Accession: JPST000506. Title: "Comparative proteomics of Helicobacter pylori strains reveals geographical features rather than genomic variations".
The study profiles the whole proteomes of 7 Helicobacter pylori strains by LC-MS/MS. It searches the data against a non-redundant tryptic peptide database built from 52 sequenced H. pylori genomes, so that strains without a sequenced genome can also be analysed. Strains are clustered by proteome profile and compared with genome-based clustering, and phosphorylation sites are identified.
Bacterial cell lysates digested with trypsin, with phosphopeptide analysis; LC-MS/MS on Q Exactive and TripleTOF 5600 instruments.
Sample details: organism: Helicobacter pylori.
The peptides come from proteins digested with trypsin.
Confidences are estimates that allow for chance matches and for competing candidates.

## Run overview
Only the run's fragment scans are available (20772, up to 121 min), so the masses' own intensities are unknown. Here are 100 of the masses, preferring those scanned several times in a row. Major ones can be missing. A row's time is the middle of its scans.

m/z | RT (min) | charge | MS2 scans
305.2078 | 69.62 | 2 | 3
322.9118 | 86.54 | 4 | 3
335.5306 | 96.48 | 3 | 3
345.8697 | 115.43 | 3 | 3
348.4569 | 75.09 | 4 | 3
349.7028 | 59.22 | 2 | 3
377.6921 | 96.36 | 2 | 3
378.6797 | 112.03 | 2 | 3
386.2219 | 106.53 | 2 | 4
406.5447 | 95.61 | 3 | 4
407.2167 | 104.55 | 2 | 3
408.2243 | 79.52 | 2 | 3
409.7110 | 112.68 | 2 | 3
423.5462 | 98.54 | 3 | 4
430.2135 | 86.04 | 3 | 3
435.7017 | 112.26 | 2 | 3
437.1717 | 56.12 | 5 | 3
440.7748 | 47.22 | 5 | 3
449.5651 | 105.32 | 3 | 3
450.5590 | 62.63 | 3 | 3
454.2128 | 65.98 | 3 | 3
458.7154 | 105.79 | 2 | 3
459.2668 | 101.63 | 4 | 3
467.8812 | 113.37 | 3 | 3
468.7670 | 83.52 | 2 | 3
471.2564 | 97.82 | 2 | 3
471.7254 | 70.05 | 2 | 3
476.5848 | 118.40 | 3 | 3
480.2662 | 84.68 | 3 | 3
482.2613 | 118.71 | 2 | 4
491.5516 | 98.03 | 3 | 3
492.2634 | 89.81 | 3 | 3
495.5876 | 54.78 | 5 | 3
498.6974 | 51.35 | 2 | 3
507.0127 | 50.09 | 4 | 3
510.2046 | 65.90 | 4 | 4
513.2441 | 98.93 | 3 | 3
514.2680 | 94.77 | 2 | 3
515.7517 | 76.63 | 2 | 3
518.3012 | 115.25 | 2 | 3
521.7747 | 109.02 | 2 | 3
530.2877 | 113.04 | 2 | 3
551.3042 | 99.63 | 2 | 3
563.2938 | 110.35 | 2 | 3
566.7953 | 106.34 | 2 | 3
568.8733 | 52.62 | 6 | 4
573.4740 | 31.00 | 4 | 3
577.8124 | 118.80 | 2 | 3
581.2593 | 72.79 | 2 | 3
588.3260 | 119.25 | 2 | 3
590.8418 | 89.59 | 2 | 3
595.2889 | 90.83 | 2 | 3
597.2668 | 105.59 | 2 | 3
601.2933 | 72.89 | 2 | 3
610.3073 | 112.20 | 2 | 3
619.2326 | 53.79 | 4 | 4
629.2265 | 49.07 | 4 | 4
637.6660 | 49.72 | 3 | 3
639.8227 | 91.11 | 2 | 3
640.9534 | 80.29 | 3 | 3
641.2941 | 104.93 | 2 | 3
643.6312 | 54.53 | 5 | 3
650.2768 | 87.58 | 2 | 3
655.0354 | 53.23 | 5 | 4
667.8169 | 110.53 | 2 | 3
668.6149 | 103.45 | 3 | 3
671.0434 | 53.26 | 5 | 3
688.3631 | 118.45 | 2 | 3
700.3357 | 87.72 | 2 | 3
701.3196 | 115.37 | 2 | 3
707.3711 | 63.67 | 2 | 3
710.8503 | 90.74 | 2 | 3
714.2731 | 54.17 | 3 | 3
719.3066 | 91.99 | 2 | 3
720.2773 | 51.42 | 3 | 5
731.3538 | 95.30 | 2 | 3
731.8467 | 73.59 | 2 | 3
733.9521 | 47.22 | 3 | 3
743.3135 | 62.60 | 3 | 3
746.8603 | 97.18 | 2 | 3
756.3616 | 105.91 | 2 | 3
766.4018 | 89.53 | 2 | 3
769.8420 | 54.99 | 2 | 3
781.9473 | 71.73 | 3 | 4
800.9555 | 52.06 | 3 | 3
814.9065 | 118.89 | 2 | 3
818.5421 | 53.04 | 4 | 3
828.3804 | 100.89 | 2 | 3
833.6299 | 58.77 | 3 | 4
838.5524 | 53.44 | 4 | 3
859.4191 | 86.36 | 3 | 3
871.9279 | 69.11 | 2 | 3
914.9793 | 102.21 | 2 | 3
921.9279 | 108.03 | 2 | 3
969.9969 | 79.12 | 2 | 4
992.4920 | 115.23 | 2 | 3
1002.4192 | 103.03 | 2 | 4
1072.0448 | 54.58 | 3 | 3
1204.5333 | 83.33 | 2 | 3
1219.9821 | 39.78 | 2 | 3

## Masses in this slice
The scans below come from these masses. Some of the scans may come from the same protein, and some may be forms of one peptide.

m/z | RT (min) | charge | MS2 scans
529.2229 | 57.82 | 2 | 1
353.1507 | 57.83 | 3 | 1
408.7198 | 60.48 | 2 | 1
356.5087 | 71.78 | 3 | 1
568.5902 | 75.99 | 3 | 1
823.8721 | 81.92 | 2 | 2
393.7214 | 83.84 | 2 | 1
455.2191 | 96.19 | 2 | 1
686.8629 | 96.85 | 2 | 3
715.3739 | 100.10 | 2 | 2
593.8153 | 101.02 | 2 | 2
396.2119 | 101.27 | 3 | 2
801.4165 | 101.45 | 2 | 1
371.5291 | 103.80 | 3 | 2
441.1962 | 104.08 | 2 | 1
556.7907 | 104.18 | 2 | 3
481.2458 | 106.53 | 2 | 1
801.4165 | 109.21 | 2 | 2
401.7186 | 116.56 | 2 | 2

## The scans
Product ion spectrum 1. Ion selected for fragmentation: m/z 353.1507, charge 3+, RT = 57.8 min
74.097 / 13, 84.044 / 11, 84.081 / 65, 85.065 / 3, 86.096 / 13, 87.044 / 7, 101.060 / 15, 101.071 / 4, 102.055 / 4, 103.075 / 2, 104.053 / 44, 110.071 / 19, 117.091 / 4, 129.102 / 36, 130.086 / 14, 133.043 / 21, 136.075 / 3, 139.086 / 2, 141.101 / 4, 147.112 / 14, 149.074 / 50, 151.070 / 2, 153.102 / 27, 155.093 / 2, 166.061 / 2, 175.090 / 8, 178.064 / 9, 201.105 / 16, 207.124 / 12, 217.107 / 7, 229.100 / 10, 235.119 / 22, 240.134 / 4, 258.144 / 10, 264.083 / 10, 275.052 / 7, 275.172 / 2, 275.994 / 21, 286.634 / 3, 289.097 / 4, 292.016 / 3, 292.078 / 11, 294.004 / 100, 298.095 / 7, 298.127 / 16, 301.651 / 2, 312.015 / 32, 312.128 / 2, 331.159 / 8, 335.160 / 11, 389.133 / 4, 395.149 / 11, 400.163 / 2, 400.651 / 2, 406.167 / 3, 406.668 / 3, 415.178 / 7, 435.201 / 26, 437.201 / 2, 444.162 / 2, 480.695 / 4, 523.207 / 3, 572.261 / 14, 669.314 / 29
Likeliest peptide: PMC(+57.02)PHC(+57.02)QK
Conf.: 0.99
Protein: Disulfide isomerase (BB468_05065, A0AB36S394)
Annotated peaks: {"147.112": "y1", "275.172": "y2", "435.201": "y3", "572.261": "y4", "286.634": "y4^2", "669.314": "y5", "335.160": "y5^2", "415.178": "y6^2", "480.695": "y7^2", "229.100": "b2", "389.133": "b3", "312.128": "b5^2", "129.102": "y1-H2O", "130.086": "y1-NH3", "258.144": "y2-NH3", "406.668": "y6-NH3^2", "201.105": "a2", "395.149": "internal-C(+57.02)PH", "523.207": "internal-PHC(+57.02)Q", "84.044": "Q-NH3 immonium", "84.081": "K-NH3 immonium", "101.071": "Q immonium", "104.053": "M immonium", "110.071": "H immonium", "133.043": "C(cam) immonium"}

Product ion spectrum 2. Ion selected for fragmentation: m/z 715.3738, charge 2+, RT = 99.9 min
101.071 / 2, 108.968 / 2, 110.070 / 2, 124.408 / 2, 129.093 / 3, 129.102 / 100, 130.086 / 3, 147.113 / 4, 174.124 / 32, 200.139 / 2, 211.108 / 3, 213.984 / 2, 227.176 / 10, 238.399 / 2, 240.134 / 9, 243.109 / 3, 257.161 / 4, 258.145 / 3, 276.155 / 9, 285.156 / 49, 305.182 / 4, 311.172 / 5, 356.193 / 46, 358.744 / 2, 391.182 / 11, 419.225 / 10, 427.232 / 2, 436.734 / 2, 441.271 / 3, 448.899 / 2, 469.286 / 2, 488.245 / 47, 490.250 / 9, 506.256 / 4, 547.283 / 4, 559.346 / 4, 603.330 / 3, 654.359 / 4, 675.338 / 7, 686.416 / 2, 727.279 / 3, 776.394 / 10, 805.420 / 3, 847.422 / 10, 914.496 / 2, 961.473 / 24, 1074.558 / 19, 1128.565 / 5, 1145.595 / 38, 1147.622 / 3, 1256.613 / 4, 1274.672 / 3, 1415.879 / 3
Likeliest peptide: (+43.01)-IQALNATQQNSAK
Conf.: 0.85
Runners-up: something unlisted - 0.15
Protein: Disulfide isomerase (BB468_05065, A0AB36S394)
Annotated peaks: {"147.113": "y1", "305.182": "y3", "419.225": "y4", "547.283": "y5", "675.338": "y6", "776.394": "y7", "847.422": "y8", "961.473": "y9", "1074.558": "y10", "1145.595": "y11", "285.156": "b2", "356.193": "b3", "654.359": "b6", "130.086": "y1-NH3", "200.139": "y2-H2O", "1128.565": "y11-NH3", "1256.613": "y12-NH3", "129.102": "a1", "257.161": "a2", "243.109": "internal-QN", "427.232": "internal-QALN", "101.071": "Q immonium"}

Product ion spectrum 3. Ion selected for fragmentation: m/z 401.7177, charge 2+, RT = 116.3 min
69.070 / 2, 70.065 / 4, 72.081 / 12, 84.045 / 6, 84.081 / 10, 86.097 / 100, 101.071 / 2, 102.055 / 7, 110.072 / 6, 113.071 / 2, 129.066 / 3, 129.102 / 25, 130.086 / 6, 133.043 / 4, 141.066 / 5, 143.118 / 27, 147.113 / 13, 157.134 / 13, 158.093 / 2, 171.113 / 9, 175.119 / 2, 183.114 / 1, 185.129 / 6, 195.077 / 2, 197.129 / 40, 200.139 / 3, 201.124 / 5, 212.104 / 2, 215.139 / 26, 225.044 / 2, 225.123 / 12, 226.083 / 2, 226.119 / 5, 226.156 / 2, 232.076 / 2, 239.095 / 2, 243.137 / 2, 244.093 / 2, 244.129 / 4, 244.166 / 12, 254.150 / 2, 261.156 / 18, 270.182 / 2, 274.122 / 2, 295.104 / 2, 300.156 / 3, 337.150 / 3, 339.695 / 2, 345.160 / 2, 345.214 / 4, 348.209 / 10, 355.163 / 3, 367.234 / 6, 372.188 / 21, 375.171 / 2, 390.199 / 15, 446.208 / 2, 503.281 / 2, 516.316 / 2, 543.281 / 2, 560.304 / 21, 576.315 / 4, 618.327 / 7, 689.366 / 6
Likeliest peptide: ELGIENK
Conf.: 0.60
Runners-up: ELGLENK - 0.35
I/L variants: identical fragment masses.
Protein: Trigger factor (tig, P56420)
Annotated peaks for the leading candidate: {"147.113": "y1", "261.156": "y2", "390.199": "y3", "503.281": "y4", "560.304": "y5", "243.137": "b2", "300.156": "b3", "129.102": "y1-H2O", "130.086": "y1-NH3", "244.129": "y2-NH3", "372.188": "y3-H2O", "543.281": "y5-NH3", "225.123": "b2-H2O", "102.055": "a1", "215.139": "a2", "143.118": "internal-LG-CO", "171.113": "internal-LG", "226.083": "internal-EN-H2O", "244.093": "internal-EN", "84.045": "E-H2O immonium", "84.081": "K-NH3 immonium", "86.097": "L/I immonium"}

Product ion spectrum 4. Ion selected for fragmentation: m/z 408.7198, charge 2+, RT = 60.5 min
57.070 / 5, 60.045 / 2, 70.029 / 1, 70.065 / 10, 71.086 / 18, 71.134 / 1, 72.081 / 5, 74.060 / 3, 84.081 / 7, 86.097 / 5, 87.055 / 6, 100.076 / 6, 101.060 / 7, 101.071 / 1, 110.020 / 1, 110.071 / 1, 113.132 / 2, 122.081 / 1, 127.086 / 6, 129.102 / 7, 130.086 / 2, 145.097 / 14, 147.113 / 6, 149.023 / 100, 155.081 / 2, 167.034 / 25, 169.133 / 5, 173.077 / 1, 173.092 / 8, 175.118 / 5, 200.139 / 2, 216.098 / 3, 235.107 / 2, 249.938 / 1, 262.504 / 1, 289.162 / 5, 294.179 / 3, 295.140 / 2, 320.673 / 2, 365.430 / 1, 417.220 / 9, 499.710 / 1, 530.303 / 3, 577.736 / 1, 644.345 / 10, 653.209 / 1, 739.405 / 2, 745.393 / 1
Likeliest peptide: ATNLQNR
Conf.: 0.99
Protein: Ribonucleoside-diphosphate reductase subunit alpha (nrdA, Q9ZLF9)
Annotated peaks: {"175.118": "y1", "289.162": "y2", "417.220": "y3", "530.303": "y4", "644.345": "y5", "745.393": "y6", "173.092": "b2", "155.081": "b2-H2O", "145.097": "a2", "74.060": "T immonium", "86.097": "L/I immonium", "87.055": "N immonium", "101.071": "Q immonium"}

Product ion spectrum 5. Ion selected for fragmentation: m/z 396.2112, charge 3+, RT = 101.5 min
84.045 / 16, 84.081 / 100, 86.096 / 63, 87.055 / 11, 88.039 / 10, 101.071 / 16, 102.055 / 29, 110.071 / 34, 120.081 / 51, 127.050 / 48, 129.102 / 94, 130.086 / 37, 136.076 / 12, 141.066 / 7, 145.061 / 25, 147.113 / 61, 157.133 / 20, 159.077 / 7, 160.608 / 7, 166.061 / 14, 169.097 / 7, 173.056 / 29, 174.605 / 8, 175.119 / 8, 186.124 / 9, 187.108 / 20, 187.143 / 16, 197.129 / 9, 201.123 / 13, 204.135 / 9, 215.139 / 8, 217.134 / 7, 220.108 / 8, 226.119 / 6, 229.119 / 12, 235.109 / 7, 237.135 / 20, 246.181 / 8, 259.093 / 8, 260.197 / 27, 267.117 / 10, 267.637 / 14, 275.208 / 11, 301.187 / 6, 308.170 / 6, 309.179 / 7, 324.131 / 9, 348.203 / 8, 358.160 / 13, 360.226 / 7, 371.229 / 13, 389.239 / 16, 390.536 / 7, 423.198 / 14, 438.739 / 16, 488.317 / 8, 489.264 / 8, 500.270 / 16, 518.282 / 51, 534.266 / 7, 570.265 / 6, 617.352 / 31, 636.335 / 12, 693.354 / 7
Likeliest peptide: VHADFENVKK
Conf.: 0.99
Protein: a variant or close relative of Protein GrpE (grpE, A0A238GTK1)
Annotated peaks: {"147.113": "y1", "275.208": "y2", "488.317": "y4", "617.352": "y5", "309.179": "y5^2", "237.135": "b2", "308.170": "b3", "423.198": "b4", "570.265": "b5", "129.102": "y1-H2O", "130.086": "y1-NH3", "390.536": "precursor-NH3^3", "324.131": "internal-HAD", "84.045": "E-H2O immonium", "84.081": "K-NH3 immonium", "87.055": "N immonium", "88.039": "D immonium", "102.055": "E immonium", "110.071": "H immonium", "120.081": "F immonium"}

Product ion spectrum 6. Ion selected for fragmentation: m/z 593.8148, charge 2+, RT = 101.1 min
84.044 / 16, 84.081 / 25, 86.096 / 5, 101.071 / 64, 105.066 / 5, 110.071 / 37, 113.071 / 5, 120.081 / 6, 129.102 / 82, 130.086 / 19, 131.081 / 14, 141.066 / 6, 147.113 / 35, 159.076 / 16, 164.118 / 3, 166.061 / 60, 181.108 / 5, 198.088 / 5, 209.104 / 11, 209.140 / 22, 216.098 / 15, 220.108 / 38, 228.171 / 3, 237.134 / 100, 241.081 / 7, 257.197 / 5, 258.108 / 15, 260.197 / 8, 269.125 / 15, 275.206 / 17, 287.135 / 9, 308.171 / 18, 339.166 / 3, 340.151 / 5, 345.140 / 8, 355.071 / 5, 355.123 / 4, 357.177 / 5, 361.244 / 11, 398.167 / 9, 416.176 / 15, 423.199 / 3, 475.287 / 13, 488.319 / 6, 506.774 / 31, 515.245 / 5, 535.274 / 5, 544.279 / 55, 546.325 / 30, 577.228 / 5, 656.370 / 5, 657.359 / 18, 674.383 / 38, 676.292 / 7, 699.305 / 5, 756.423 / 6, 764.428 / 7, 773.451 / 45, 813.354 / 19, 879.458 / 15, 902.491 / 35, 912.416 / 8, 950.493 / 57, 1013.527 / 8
Same neutral mass as scan 5, at another charge and at about the same time. The peaks in common include scan 5's b2, b3, b4, y1, y2 and y4.
Likeliest peptide: VHADFENVKK
Conf.: 0.99
Protein: a variant or close relative of Protein GrpE (grpE, A0A238GTK1)
Annotated peaks: {"147.113": "y1", "275.206": "y2", "488.319": "y4", "764.428": "y6", "879.458": "y7", "950.493": "y8", "544.279": "y9^2", "237.134": "b2", "308.171": "b3", "423.199": "b4", "699.305": "b6", "813.354": "b7", "912.416": "b8", "129.102": "y1-H2O", "130.086": "y1-NH3", "257.197": "y2-H2O", "535.274": "y9-H2O^2", "209.140": "a2", "84.044": "E-H2O immonium", "84.081": "K-NH3 immonium", "110.071": "H immonium", "120.081": "F immonium"}

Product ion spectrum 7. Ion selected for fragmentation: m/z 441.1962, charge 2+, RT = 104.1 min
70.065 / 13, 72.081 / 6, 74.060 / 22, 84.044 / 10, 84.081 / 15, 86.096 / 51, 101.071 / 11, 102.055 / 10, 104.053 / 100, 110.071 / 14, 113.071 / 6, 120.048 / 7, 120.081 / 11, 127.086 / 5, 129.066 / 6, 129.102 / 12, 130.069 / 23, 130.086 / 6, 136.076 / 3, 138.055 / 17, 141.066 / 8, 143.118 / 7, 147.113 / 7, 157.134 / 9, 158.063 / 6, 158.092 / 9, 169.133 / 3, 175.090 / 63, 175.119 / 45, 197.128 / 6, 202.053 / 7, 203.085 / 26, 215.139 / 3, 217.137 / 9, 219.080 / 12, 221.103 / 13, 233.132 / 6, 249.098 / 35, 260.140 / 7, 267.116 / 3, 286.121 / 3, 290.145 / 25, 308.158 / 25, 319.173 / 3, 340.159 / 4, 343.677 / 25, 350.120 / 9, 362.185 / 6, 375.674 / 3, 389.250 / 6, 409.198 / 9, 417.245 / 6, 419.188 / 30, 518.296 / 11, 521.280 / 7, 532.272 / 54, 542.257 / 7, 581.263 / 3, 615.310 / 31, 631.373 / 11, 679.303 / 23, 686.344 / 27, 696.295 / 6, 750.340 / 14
Likeliest peptide: MAM(+15.99)IEDR
Conf.: 0.99
Protein: Trigger factor (tig, P56420)
Annotated peaks: {"175.119": "y1", "290.145": "y2", "419.188": "y3", "532.272": "y4", "679.303": "y5", "340.159": "y5^2", "750.340": "y6", "375.674": "y6^2", "203.085": "b2", "350.120": "b3", "158.092": "y1-NH3", "615.310": "y5-CH4SO", "308.158": "y5-CH4SO^2", "686.344": "y6-CH4SO", "343.677": "y6-CH4SO^2", "286.121": "b3-CH4SO", "175.090": "a2", "409.198": "precursor-CH4SO^2", "219.080": "internal-AM(+15.99)", "84.044": "E-H2O immonium", "86.096": "L/I immonium", "102.055": "E immonium", "104.053": "M immonium"}

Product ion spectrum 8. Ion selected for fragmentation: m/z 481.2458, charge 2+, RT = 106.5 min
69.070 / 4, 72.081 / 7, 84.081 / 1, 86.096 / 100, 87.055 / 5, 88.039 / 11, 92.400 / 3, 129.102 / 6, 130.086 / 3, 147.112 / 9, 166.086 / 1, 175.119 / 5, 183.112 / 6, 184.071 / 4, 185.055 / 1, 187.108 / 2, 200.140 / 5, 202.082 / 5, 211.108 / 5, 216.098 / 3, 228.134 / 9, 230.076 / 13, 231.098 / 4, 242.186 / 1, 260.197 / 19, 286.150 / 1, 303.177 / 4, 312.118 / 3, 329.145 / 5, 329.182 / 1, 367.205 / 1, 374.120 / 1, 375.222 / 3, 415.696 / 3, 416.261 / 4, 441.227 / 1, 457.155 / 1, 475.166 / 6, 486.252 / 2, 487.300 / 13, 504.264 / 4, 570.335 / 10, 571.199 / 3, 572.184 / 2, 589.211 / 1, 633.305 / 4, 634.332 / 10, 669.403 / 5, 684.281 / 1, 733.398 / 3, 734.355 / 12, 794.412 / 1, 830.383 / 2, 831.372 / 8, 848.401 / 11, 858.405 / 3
Likeliest peptide: INTEEDIK
Conf.: 0.99
Protein: Ribonucleoside-diphosphate reductase subunit alpha (nrdA, Q9ZLF9)
Annotated peaks: {"147.112": "y1", "260.197": "y2", "375.222": "y3", "504.264": "y4", "633.305": "y5", "734.355": "y6", "848.401": "y7", "228.134": "b2", "329.182": "b3", "129.102": "y1-H2O", "130.086": "y1-NH3", "242.186": "y2-H2O", "486.252": "y4-H2O", "830.383": "y7-H2O", "831.372": "y7-NH3", "415.696": "y7-H2O^2", "211.108": "b2-NH3", "684.281": "b6-H2O", "200.140": "a2", "216.098": "internal-NT", "231.098": "internal-TE", "374.120": "internal-EED", "475.166": "internal-TEED", "84.081": "K-NH3 immonium", "86.096": "L/I immonium", "87.055": "N immonium", "88.039": "D immonium"}
Further peaks fit a co-eluting peptide: NDVM(+15.99)ALQR (2+), giving y1 175.119, b2 230.076, y2 303.177, b3 329.145, y3 416.261, y4 487.300, y5 634.332, y6 733.398

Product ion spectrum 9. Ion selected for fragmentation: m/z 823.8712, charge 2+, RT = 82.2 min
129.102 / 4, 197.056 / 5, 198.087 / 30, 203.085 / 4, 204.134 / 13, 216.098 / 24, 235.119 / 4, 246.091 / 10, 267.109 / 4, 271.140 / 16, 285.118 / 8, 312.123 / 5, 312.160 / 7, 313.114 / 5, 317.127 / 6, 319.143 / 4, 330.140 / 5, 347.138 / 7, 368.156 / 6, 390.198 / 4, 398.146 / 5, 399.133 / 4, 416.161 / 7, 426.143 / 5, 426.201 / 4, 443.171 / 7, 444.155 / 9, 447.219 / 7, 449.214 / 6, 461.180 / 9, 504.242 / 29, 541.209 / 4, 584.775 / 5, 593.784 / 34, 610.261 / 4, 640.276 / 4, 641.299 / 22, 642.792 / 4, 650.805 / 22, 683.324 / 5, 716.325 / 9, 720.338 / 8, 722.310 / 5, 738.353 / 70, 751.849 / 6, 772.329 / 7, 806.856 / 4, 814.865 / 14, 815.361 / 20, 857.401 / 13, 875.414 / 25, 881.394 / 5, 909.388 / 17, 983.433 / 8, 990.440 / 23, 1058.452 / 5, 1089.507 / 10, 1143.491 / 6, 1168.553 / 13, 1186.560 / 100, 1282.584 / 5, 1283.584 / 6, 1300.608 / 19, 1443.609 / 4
Likeliest peptide: GSAMNPVDHPHGGGEGK
Conf.: 0.99
Protein: Large ribosomal subunit protein uL2 (rplB, P56030)
Annotated peaks: {"204.134": "y2", "390.198": "y4", "447.219": "y5", "504.242": "y6", "641.299": "y7", "738.353": "y8", "875.414": "y9", "990.440": "y10", "1089.507": "y11", "1186.560": "y12", "593.784": "y12^2", "1300.608": "y13", "650.805": "y13^2", "716.325": "y14^2", "751.849": "y15^2", "216.098": "b3", "347.138": "b4", "461.180": "b5", "772.329": "b8", "909.388": "b9", "1143.491": "b11", "1443.609": "b15", "722.310": "b15^2", "129.102": "y1-H2O", "720.338": "y8-H2O", "857.401": "y9-H2O", "1168.553": "y12-H2O", "584.775": "y12-H2O^2", "1282.584": "y13-H2O", "1283.584": "y13-NH3", "198.087": "b3-H2O", "443.171": "b5-H2O", "444.155": "b5-NH3", "541.209": "b6-NH3", "640.276": "b7-NH3", "319.143": "a4", "881.394": "a9", "814.865": "precursor-H2O^2", "815.361": "precursor-NH3^2", "203.085": "internal-AM", "235.119": "internal-HP", "246.091": "internal-MN", "317.127": "internal-AMN", "426.201": "internal-NPVD", "449.214": "internal-PVDH", "683.324": "internal-PVDHPH"}

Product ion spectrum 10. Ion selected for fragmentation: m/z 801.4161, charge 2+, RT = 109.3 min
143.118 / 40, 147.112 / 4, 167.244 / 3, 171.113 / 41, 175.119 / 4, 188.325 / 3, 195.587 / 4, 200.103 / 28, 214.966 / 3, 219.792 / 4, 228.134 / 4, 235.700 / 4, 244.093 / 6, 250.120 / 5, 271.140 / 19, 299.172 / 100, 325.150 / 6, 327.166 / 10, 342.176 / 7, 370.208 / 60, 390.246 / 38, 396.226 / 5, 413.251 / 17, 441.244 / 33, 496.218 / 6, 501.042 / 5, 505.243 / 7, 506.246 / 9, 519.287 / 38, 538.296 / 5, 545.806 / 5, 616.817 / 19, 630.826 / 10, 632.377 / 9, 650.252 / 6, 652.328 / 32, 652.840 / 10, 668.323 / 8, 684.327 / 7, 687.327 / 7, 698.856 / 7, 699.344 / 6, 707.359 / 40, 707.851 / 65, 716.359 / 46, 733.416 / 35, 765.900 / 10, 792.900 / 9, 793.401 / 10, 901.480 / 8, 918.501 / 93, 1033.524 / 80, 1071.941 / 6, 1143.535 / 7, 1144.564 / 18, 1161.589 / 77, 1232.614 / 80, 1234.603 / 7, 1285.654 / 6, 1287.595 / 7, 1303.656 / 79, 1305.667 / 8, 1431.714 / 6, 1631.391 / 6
Likeliest peptide: AVQAAQDGQTLESRK
Conf.: 0.99
Protein: a variant or close relative of Flagellin B (flaB, Q07911)
Annotated peaks: {"147.112": "y1", "390.246": "y3", "519.287": "y4", "632.377": "y5", "733.416": "y6", "918.501": "y8", "1033.524": "y9", "1161.589": "y10", "1232.614": "y11", "616.817": "y11^2", "1303.656": "y12", "652.328": "y12^2", "1431.714": "y13", "716.359": "y13^2", "765.900": "y14^2", "171.113": "b2", "299.172": "b3", "370.208": "b4", "441.244": "b5", "684.327": "b7", "901.480": "y8-NH3", "1144.564": "y10-NH3", "1285.654": "y12-H2O", "707.359": "y13-H2O^2", "707.851": "y13-NH3^2", "143.118": "a2", "413.251": "a5", "792.900": "precursor-NH3^2", "200.103": "internal-QA", "228.134": "internal-VQ", "244.093": "internal-QD", "271.140": "internal-QAA", "793.401": "precursor-NH3^2 iso1"}

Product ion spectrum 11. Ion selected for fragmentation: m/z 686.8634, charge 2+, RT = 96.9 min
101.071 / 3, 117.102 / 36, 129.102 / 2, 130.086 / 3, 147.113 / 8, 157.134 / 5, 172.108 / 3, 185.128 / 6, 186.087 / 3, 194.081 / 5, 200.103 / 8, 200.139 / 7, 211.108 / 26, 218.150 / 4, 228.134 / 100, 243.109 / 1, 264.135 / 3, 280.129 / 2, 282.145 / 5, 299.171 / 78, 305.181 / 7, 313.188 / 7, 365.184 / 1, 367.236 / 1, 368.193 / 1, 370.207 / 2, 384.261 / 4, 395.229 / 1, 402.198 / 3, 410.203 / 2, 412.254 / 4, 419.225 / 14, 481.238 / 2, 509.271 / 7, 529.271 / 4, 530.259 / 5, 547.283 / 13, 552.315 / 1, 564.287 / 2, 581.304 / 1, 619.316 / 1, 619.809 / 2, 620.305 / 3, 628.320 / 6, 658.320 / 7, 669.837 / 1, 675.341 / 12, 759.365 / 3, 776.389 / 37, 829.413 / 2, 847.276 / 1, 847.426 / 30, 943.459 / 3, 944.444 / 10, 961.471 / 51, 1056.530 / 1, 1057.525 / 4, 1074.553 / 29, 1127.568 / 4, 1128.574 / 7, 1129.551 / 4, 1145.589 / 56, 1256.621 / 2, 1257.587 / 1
Likeliest peptide: VQALNATQQNSAK
Conf.: 0.99
Protein: a variant or close relative of Disulfide isomerase (BB468_05065, A0AB36S394)
Annotated peaks: {"147.113": "y1", "218.150": "y2", "305.181": "y3", "419.225": "y4", "547.283": "y5", "675.341": "y6", "776.389": "y7", "847.426": "y8", "961.471": "y9", "481.238": "y9^2", "1074.553": "y10", "1145.589": "y11", "228.134": "b2", "299.171": "b3", "412.254": "b4", "129.102": "y1-H2O", "130.086": "y1-NH3", "402.198": "y4-NH3", "529.271": "y5-H2O", "530.259": "y5-NH3", "658.320": "y6-NH3", "759.365": "y7-NH3", "829.413": "y8-H2O", "943.459": "y9-H2O", "944.444": "y9-NH3", "1057.525": "y10-NH3", "1128.574": "y11-NH3", "1256.621": "y12-NH3", "628.320": "y12-H2O^2", "211.108": "b2-NH3", "282.145": "b3-NH3", "395.229": "b4-NH3", "509.271": "b5-NH3", "200.139": "a2", "384.261": "a4", "157.134": "internal-AL-CO", "172.108": "internal-QA-CO", "185.128": "internal-AL", "186.087": "internal-NA", "200.103": "internal-QA", "243.109": "internal-QN", "313.188": "internal-QAL", "370.207": "internal-ALNA", "101.071": "Q immonium"}

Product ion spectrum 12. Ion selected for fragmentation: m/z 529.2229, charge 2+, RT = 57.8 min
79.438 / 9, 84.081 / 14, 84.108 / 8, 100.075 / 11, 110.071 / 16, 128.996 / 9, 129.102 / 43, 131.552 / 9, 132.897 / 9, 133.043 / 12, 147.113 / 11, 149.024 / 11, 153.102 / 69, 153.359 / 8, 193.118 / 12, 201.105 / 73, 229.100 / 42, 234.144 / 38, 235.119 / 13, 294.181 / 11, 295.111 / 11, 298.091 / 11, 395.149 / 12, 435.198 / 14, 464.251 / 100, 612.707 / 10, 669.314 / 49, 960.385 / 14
The same neutral mass as scan 1, at another charge and at about the same time. The peaks in common include scan 1's b2, y1, y3 and y5.
Likeliest peptide: PMC(+57.02)PHC(+57.02)QK
Conf.: 0.99
Protein: Disulfide isomerase (BB468_05065, A0AB36S394)
Annotated peaks: {"147.113": "y1", "435.198": "y3", "669.314": "y5", "960.385": "y7", "229.100": "b2", "129.102": "y1-H2O", "201.105": "a2", "395.149": "internal-C(+57.02)PH", "84.081": "K-NH3 immonium", "110.071": "H immonium", "133.043": "C(cam) immonium"}

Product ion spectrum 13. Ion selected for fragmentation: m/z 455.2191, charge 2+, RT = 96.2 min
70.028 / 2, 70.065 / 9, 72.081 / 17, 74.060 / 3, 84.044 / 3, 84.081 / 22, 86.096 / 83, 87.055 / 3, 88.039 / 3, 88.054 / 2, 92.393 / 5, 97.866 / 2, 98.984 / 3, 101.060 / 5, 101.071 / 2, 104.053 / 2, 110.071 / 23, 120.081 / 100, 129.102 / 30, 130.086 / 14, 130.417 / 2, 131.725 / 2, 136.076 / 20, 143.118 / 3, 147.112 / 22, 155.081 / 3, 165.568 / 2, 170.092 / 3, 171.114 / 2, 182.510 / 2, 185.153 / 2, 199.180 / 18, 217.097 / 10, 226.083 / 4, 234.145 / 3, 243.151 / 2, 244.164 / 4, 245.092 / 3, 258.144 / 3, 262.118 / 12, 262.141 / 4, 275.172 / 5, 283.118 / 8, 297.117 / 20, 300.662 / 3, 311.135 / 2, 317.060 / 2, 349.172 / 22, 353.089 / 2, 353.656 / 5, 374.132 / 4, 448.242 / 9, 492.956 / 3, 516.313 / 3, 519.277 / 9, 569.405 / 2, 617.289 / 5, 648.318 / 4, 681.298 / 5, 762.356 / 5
Likeliest peptide: FNEAVSDK
Conf.: 0.99
Protein: Type I restriction enzyme endonuclease subunit (F7218_02800, A0A7K1NZC9)
Annotated peaks: {"147.112": "y1", "262.141": "y2", "349.172": "y3", "448.242": "y4", "519.277": "y5", "648.318": "y6", "762.356": "y7", "262.118": "b2", "129.102": "y1-H2O", "130.086": "y1-NH3", "245.092": "b2-NH3", "374.132": "b3-NH3", "258.144": "internal-AVS", "72.081": "V immonium", "84.044": "E-H2O immonium", "84.081": "K-NH3 immonium", "87.055": "N immonium", "88.039": "D immonium", "120.081": "F immonium"}

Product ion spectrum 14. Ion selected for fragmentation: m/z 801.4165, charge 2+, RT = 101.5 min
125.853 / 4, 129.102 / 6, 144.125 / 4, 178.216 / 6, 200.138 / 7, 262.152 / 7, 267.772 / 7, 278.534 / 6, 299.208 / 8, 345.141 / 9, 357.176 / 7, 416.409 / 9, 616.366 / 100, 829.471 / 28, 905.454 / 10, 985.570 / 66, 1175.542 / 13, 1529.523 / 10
Likeliest peptide: KAVQAAQDGQTLESR
Conf.: 0.75
Runners-up: something unlisted - 0.25
Protein: Flagellin B (flaB, Q07911), if the peptide is right
Annotated peaks: {"262.152": "y2", "1175.542": "y11", "200.138": "b2", "299.208": "b3"}

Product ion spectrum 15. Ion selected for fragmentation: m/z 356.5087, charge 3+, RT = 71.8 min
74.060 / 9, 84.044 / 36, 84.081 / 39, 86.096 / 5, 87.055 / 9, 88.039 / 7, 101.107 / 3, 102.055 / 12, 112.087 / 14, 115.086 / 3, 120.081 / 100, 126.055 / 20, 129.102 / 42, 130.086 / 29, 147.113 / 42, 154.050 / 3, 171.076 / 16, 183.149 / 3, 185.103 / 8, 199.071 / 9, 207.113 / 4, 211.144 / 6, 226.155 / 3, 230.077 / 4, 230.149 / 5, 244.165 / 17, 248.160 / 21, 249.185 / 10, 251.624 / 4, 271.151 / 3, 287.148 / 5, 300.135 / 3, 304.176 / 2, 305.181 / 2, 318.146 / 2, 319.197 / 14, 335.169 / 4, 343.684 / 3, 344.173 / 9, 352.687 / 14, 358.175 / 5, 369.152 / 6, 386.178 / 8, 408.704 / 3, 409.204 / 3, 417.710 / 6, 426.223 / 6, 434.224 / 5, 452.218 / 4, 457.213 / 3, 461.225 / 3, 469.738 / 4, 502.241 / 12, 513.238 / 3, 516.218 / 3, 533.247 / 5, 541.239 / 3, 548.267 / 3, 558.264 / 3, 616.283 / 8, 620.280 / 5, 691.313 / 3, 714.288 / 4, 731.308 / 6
Likeliest peptide: ESFRNDATK
Conf.: 0.99
Protein: Trigger factor (tig, P56420)
Annotated peaks: {"147.113": "y1", "74.060": "y1^2", "248.160": "y2", "319.197": "y3", "434.224": "y4", "548.267": "y5", "352.687": "y6^2", "426.223": "y7^2", "469.738": "y8^2", "129.102": "y1-H2O", "130.086": "y1-NH3", "230.149": "y2-H2O", "343.684": "y6-H2O^2", "344.173": "y6-NH3^2", "417.710": "y7-NH3^2", "461.225": "y8-NH3^2", "199.071": "b2-H2O", "502.241": "b4-H2O", "251.624": "b4-H2O^2", "616.283": "b5-H2O", "731.308": "b6-H2O", "102.055": "a1", "230.077": "internal-ND", "271.151": "internal-RN", "304.176": "internal-FR", "386.178": "internal-RND", "457.213": "internal-RNDA", "533.247": "internal-FRND", "84.044": "E-H2O immonium", "84.081": "K-NH3 immonium", "87.055": "N immonium", "88.039": "D immonium", "101.107": "K immonium", "112.087": "R-NH3 immonium", "120.081": "F immonium"}

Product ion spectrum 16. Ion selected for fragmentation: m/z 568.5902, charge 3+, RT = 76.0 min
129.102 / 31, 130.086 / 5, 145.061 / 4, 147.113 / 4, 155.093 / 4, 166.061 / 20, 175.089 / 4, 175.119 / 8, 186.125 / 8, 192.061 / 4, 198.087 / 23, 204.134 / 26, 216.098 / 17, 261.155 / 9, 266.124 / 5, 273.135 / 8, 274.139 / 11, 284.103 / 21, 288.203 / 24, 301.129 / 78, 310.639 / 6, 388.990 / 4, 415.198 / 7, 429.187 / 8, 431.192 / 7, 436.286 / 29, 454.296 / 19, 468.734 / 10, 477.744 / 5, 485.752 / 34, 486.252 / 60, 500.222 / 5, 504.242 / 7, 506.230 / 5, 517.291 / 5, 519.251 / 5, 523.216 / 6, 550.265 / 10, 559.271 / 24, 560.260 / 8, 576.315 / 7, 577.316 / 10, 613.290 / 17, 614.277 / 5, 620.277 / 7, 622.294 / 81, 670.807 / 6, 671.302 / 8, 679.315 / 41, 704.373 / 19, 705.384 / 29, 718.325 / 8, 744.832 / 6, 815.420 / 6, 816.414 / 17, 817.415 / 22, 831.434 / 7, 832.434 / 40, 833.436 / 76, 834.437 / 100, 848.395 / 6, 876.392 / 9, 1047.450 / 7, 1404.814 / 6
Likeliest peptide: GSAMNPVDH(+57.02)PHGGGEGK
Conf.: 0.35
Runners-up: GSAMNPVDHPH(+57.02)GGGEGK - 0.30; GSAMNPVD(+57.02)HPHGGGEGK - 0.05; something unlisted - 0.30
These differ only in where the modification sits.
Protein: Large ribosomal subunit protein uL2 (rplB, P56030), if the peptide is right
Annotated peaks for the leading candidate: {"147.113": "y1", "204.134": "y2", "504.242": "y6", "1047.450": "y10", "622.294": "y12^2", "679.315": "y13^2", "744.832": "y14^2", "145.061": "b2", "216.098": "b3", "129.102": "y1-H2O", "130.086": "y1-NH3", "186.125": "y2-H2O", "613.290": "y12-H2O^2", "670.807": "y13-NH3^2", "198.087": "b3-H2O", "620.277": "b12-H2O^2"}

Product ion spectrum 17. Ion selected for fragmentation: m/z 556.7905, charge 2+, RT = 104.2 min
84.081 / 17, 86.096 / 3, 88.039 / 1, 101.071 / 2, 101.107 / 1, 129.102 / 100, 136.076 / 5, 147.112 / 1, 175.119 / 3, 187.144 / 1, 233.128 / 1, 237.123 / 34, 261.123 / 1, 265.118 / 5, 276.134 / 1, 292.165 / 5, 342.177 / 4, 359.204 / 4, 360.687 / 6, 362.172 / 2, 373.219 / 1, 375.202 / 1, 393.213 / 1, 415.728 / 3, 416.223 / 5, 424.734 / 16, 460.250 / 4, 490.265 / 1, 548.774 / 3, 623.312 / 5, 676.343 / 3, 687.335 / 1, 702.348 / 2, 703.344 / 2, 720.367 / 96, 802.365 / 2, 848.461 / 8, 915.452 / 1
Likeliest peptide: TYKPYTPSR
Conf.: 0.99
Protein: Large ribosomal subunit protein uL2 (rplB, P56030)
Annotated peaks: {"175.119": "y1", "359.204": "y3", "460.250": "y4", "623.312": "y5", "720.367": "y6", "360.687": "y6^2", "848.461": "y7", "424.734": "y7^2", "265.118": "b2", "393.213": "b3", "490.265": "b4", "342.177": "y3-NH3", "703.344": "y6-NH3", "415.728": "y7-H2O^2", "416.223": "y7-NH3^2", "375.202": "b3-H2O", "237.123": "a2", "233.128": "internal-PY-CO", "261.123": "internal-PY", "292.165": "internal-YK", "362.172": "internal-PYT", "84.081": "K-NH3 immonium", "101.107": "K immonium", "136.076": "Y immonium"}

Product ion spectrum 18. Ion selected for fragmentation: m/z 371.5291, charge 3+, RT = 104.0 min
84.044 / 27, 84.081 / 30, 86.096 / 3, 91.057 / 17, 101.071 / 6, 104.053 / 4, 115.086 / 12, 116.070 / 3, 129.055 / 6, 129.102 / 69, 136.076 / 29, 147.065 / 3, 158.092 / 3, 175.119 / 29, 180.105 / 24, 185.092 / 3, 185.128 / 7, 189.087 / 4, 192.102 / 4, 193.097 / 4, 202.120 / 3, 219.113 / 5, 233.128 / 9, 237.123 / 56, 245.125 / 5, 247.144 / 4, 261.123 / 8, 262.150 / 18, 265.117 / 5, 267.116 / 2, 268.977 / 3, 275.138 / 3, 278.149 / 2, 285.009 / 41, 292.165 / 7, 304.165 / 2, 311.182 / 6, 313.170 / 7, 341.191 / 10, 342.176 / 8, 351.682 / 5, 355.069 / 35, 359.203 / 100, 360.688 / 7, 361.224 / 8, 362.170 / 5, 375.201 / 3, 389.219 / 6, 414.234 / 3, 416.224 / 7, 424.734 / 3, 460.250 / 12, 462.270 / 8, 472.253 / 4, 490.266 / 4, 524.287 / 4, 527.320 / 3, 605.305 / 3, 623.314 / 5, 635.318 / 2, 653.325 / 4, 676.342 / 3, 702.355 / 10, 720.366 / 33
Same neutral mass as scan 17, at another charge and at about the same time. Recurring here: scan 17's b4, y1, y3, y4, y5, y6, y6^2 and y7^2.
Likeliest peptide: TYKPYTPSR
Conf.: 0.99
Protein: Large ribosomal subunit protein uL2 (rplB, P56030)
Annotated peaks: {"175.119": "y1", "262.150": "y2", "359.203": "y3", "180.105": "y3^2", "460.250": "y4", "623.314": "y5", "720.366": "y6", "360.688": "y6^2", "424.734": "y7^2", "265.117": "b2", "490.266": "b4", "653.325": "b5", "158.092": "y1-NH3", "245.125": "y2-NH3", "341.191": "y3-H2O", "342.176": "y3-NH3", "605.305": "y5-H2O", "702.355": "y6-H2O", "351.682": "y6-H2O^2", "416.224": "y7-NH3^2", "375.201": "b3-H2O", "472.253": "b4-H2O", "635.318": "b5-H2O", "237.123": "a2", "462.270": "a4", "185.092": "internal-PS", "233.128": "internal-PY-CO", "261.123": "internal-PY", "292.165": "internal-YK", "362.170": "internal-PYT", "389.219": "internal-YKP", "84.081": "K-NH3 immonium", "136.076": "Y immonium"}

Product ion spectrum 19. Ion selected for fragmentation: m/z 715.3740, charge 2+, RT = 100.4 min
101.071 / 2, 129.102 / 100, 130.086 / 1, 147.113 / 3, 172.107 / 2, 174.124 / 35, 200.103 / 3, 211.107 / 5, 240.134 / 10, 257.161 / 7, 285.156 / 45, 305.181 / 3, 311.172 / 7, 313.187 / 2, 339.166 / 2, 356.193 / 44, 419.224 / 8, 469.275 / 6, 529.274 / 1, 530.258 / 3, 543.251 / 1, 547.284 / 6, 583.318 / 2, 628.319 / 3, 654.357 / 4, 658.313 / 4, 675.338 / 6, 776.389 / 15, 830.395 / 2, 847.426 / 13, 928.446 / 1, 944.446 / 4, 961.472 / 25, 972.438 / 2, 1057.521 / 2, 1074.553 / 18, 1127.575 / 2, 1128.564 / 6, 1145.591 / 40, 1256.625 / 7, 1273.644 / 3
The same precursor as scan 2. Shared peaks include scan 2's y4, y5, y6, y7, y8, y9, y10 and y11.
Likeliest peptide: (+43.01)-IQALNATQQNSAK
Conf.: 0.80
Runners-up: something unlisted - 0.20
Protein: Disulfide isomerase (BB468_05065, A0AB36S394), if the peptide is right
Annotated peaks: {"147.113": "y1", "305.181": "y3", "419.224": "y4", "547.284": "y5", "675.338": "y6", "776.389": "y7", "847.426": "y8", "961.472": "y9", "1074.553": "y10", "1145.591": "y11", "1273.644": "y12", "285.156": "b2", "356.193": "b3", "469.275": "b4", "583.318": "b5", "654.357": "b6", "130.086": "y1-NH3", "529.274": "y5-H2O", "530.258": "y5-NH3", "658.313": "y6-NH3", "830.395": "y8-NH3", "944.446": "y9-NH3", "1057.521": "y10-NH3", "1127.575": "y11-H2O", "1128.564": "y11-NH3", "1256.625": "y12-NH3", "628.319": "y12-H2O^2", "339.166": "b3-NH3", "129.102": "a1", "257.161": "a2", "172.107": "internal-QA-CO", "200.103": "internal-QA", "313.187": "internal-QAL", "101.071": "Q immonium"}

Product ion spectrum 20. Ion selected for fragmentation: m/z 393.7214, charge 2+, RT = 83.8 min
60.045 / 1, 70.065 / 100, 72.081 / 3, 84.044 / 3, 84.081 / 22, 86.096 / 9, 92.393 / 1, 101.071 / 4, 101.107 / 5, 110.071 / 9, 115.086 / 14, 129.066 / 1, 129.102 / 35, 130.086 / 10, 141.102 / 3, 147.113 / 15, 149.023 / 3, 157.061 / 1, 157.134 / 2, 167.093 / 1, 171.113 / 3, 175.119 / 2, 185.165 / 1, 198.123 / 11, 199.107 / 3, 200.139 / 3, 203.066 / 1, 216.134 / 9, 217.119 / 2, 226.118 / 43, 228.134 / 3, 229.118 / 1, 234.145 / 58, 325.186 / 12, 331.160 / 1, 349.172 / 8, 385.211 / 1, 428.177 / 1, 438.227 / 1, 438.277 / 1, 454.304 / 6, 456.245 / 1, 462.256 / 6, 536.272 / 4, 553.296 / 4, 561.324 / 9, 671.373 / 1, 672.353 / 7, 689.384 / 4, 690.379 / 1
Likeliest peptide: PQVLDSK
Conf.: 0.99
Protein: Elongation factor Ts (tsf, A0AB37V111)
Annotated peaks: {"147.113": "y1", "234.145": "y2", "349.172": "y3", "462.256": "y4", "561.324": "y5", "689.384": "y6", "226.118": "b2", "325.186": "b3", "553.296": "b5", "129.102": "y1-H2O", "130.086": "y1-NH3", "216.134": "y2-H2O", "217.119": "y2-NH3", "331.160": "y3-H2O", "671.373": "y6-H2O", "672.353": "y6-NH3", "536.272": "b5-NH3", "198.123": "a2", "385.211": "precursor-NH3^2", "200.139": "internal-QV-CO", "203.066": "internal-DS", "228.134": "internal-QV", "229.118": "internal-LD", "456.245": "internal-QVLD", "60.045": "S immonium", "70.065": "P immonium", "72.081": "V immonium", "84.044": "Q-NH3 immonium", "84.081": "K-NH3 immonium", "86.096": "L/I immonium", "101.071": "Q immonium", "101.107": "K immonium"}

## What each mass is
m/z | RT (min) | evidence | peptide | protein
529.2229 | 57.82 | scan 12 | PMC(+57.02)PHC(+57.02)QK | Disulfide isomerase (A0AB36S394)
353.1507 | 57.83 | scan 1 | PMC(+57.02)PHC(+57.02)QK | Disulfide isomerase (A0AB36S394)
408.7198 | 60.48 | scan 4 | ATNLQNR | nrdA
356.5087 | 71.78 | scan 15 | ESFRNDATK | tig
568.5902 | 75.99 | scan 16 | GSAMNPVDH(+57.02)PHGGGEGK (only a guess) | rplB, if the peptide is right
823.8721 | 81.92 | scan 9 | GSAMNPVDHPHGGGEGK | rplB
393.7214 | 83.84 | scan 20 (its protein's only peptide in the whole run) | PQVLDSK | tsf (rests on one peptide)
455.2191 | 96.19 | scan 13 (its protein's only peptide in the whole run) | FNEAVSDK | Type I restriction enzyme endonuclease subunit (A0A7K1NZC9) (rests on one peptide)
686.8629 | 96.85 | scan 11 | VQALNATQQNSAK | a variant or close relative of Disulfide isomerase (A0AB36S394)
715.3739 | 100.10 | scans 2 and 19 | (+43.01)-IQALNATQQNSAK | Disulfide isomerase (A0AB36S394)
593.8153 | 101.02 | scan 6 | VHADFENVKK | a variant or close relative of grpE
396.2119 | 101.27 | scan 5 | VHADFENVKK | a variant or close relative of grpE
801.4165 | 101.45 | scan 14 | KAVQAAQDGQTLESR (uncertain) | flaB, if the peptide is right
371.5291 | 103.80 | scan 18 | TYKPYTPSR | rplB
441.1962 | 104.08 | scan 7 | MAM(+15.99)IEDR | tig
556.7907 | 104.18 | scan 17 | TYKPYTPSR | rplB
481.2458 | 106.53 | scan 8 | INTEEDIK | nrdA
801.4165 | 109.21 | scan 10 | AVQAAQDGQTLESRK | a variant or close relative of flaB
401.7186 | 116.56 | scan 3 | ELGIENK (I or L uncertain) | tig

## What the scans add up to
- Scans 1, 2, 11 and 12: 3 peptides of Disulfide isomerase (BB468_05065, A0AB36S394) or of its close relatives. Scan 19 may belong here too.
- Scans 3, 7 and 15: 3 peptides of Trigger factor (tig, P56420). These scans cover residues 81-87, 349-357 and 414-420 of its 451 residues.
- Scans 4 and 8: 2 peptides of Ribonucleoside-diphosphate reductase subunit alpha (nrdA, Q9ZLF9). These scans cover residues 507-514 and 540-546 of its 788 residues.
- Scans 9, 17 and 18: 2 peptides of Large ribosomal subunit protein uL2 (rplB, P56030). These scans cover residues 5-13 and 223-239 of its 276 residues. Scan 16 may belong here too.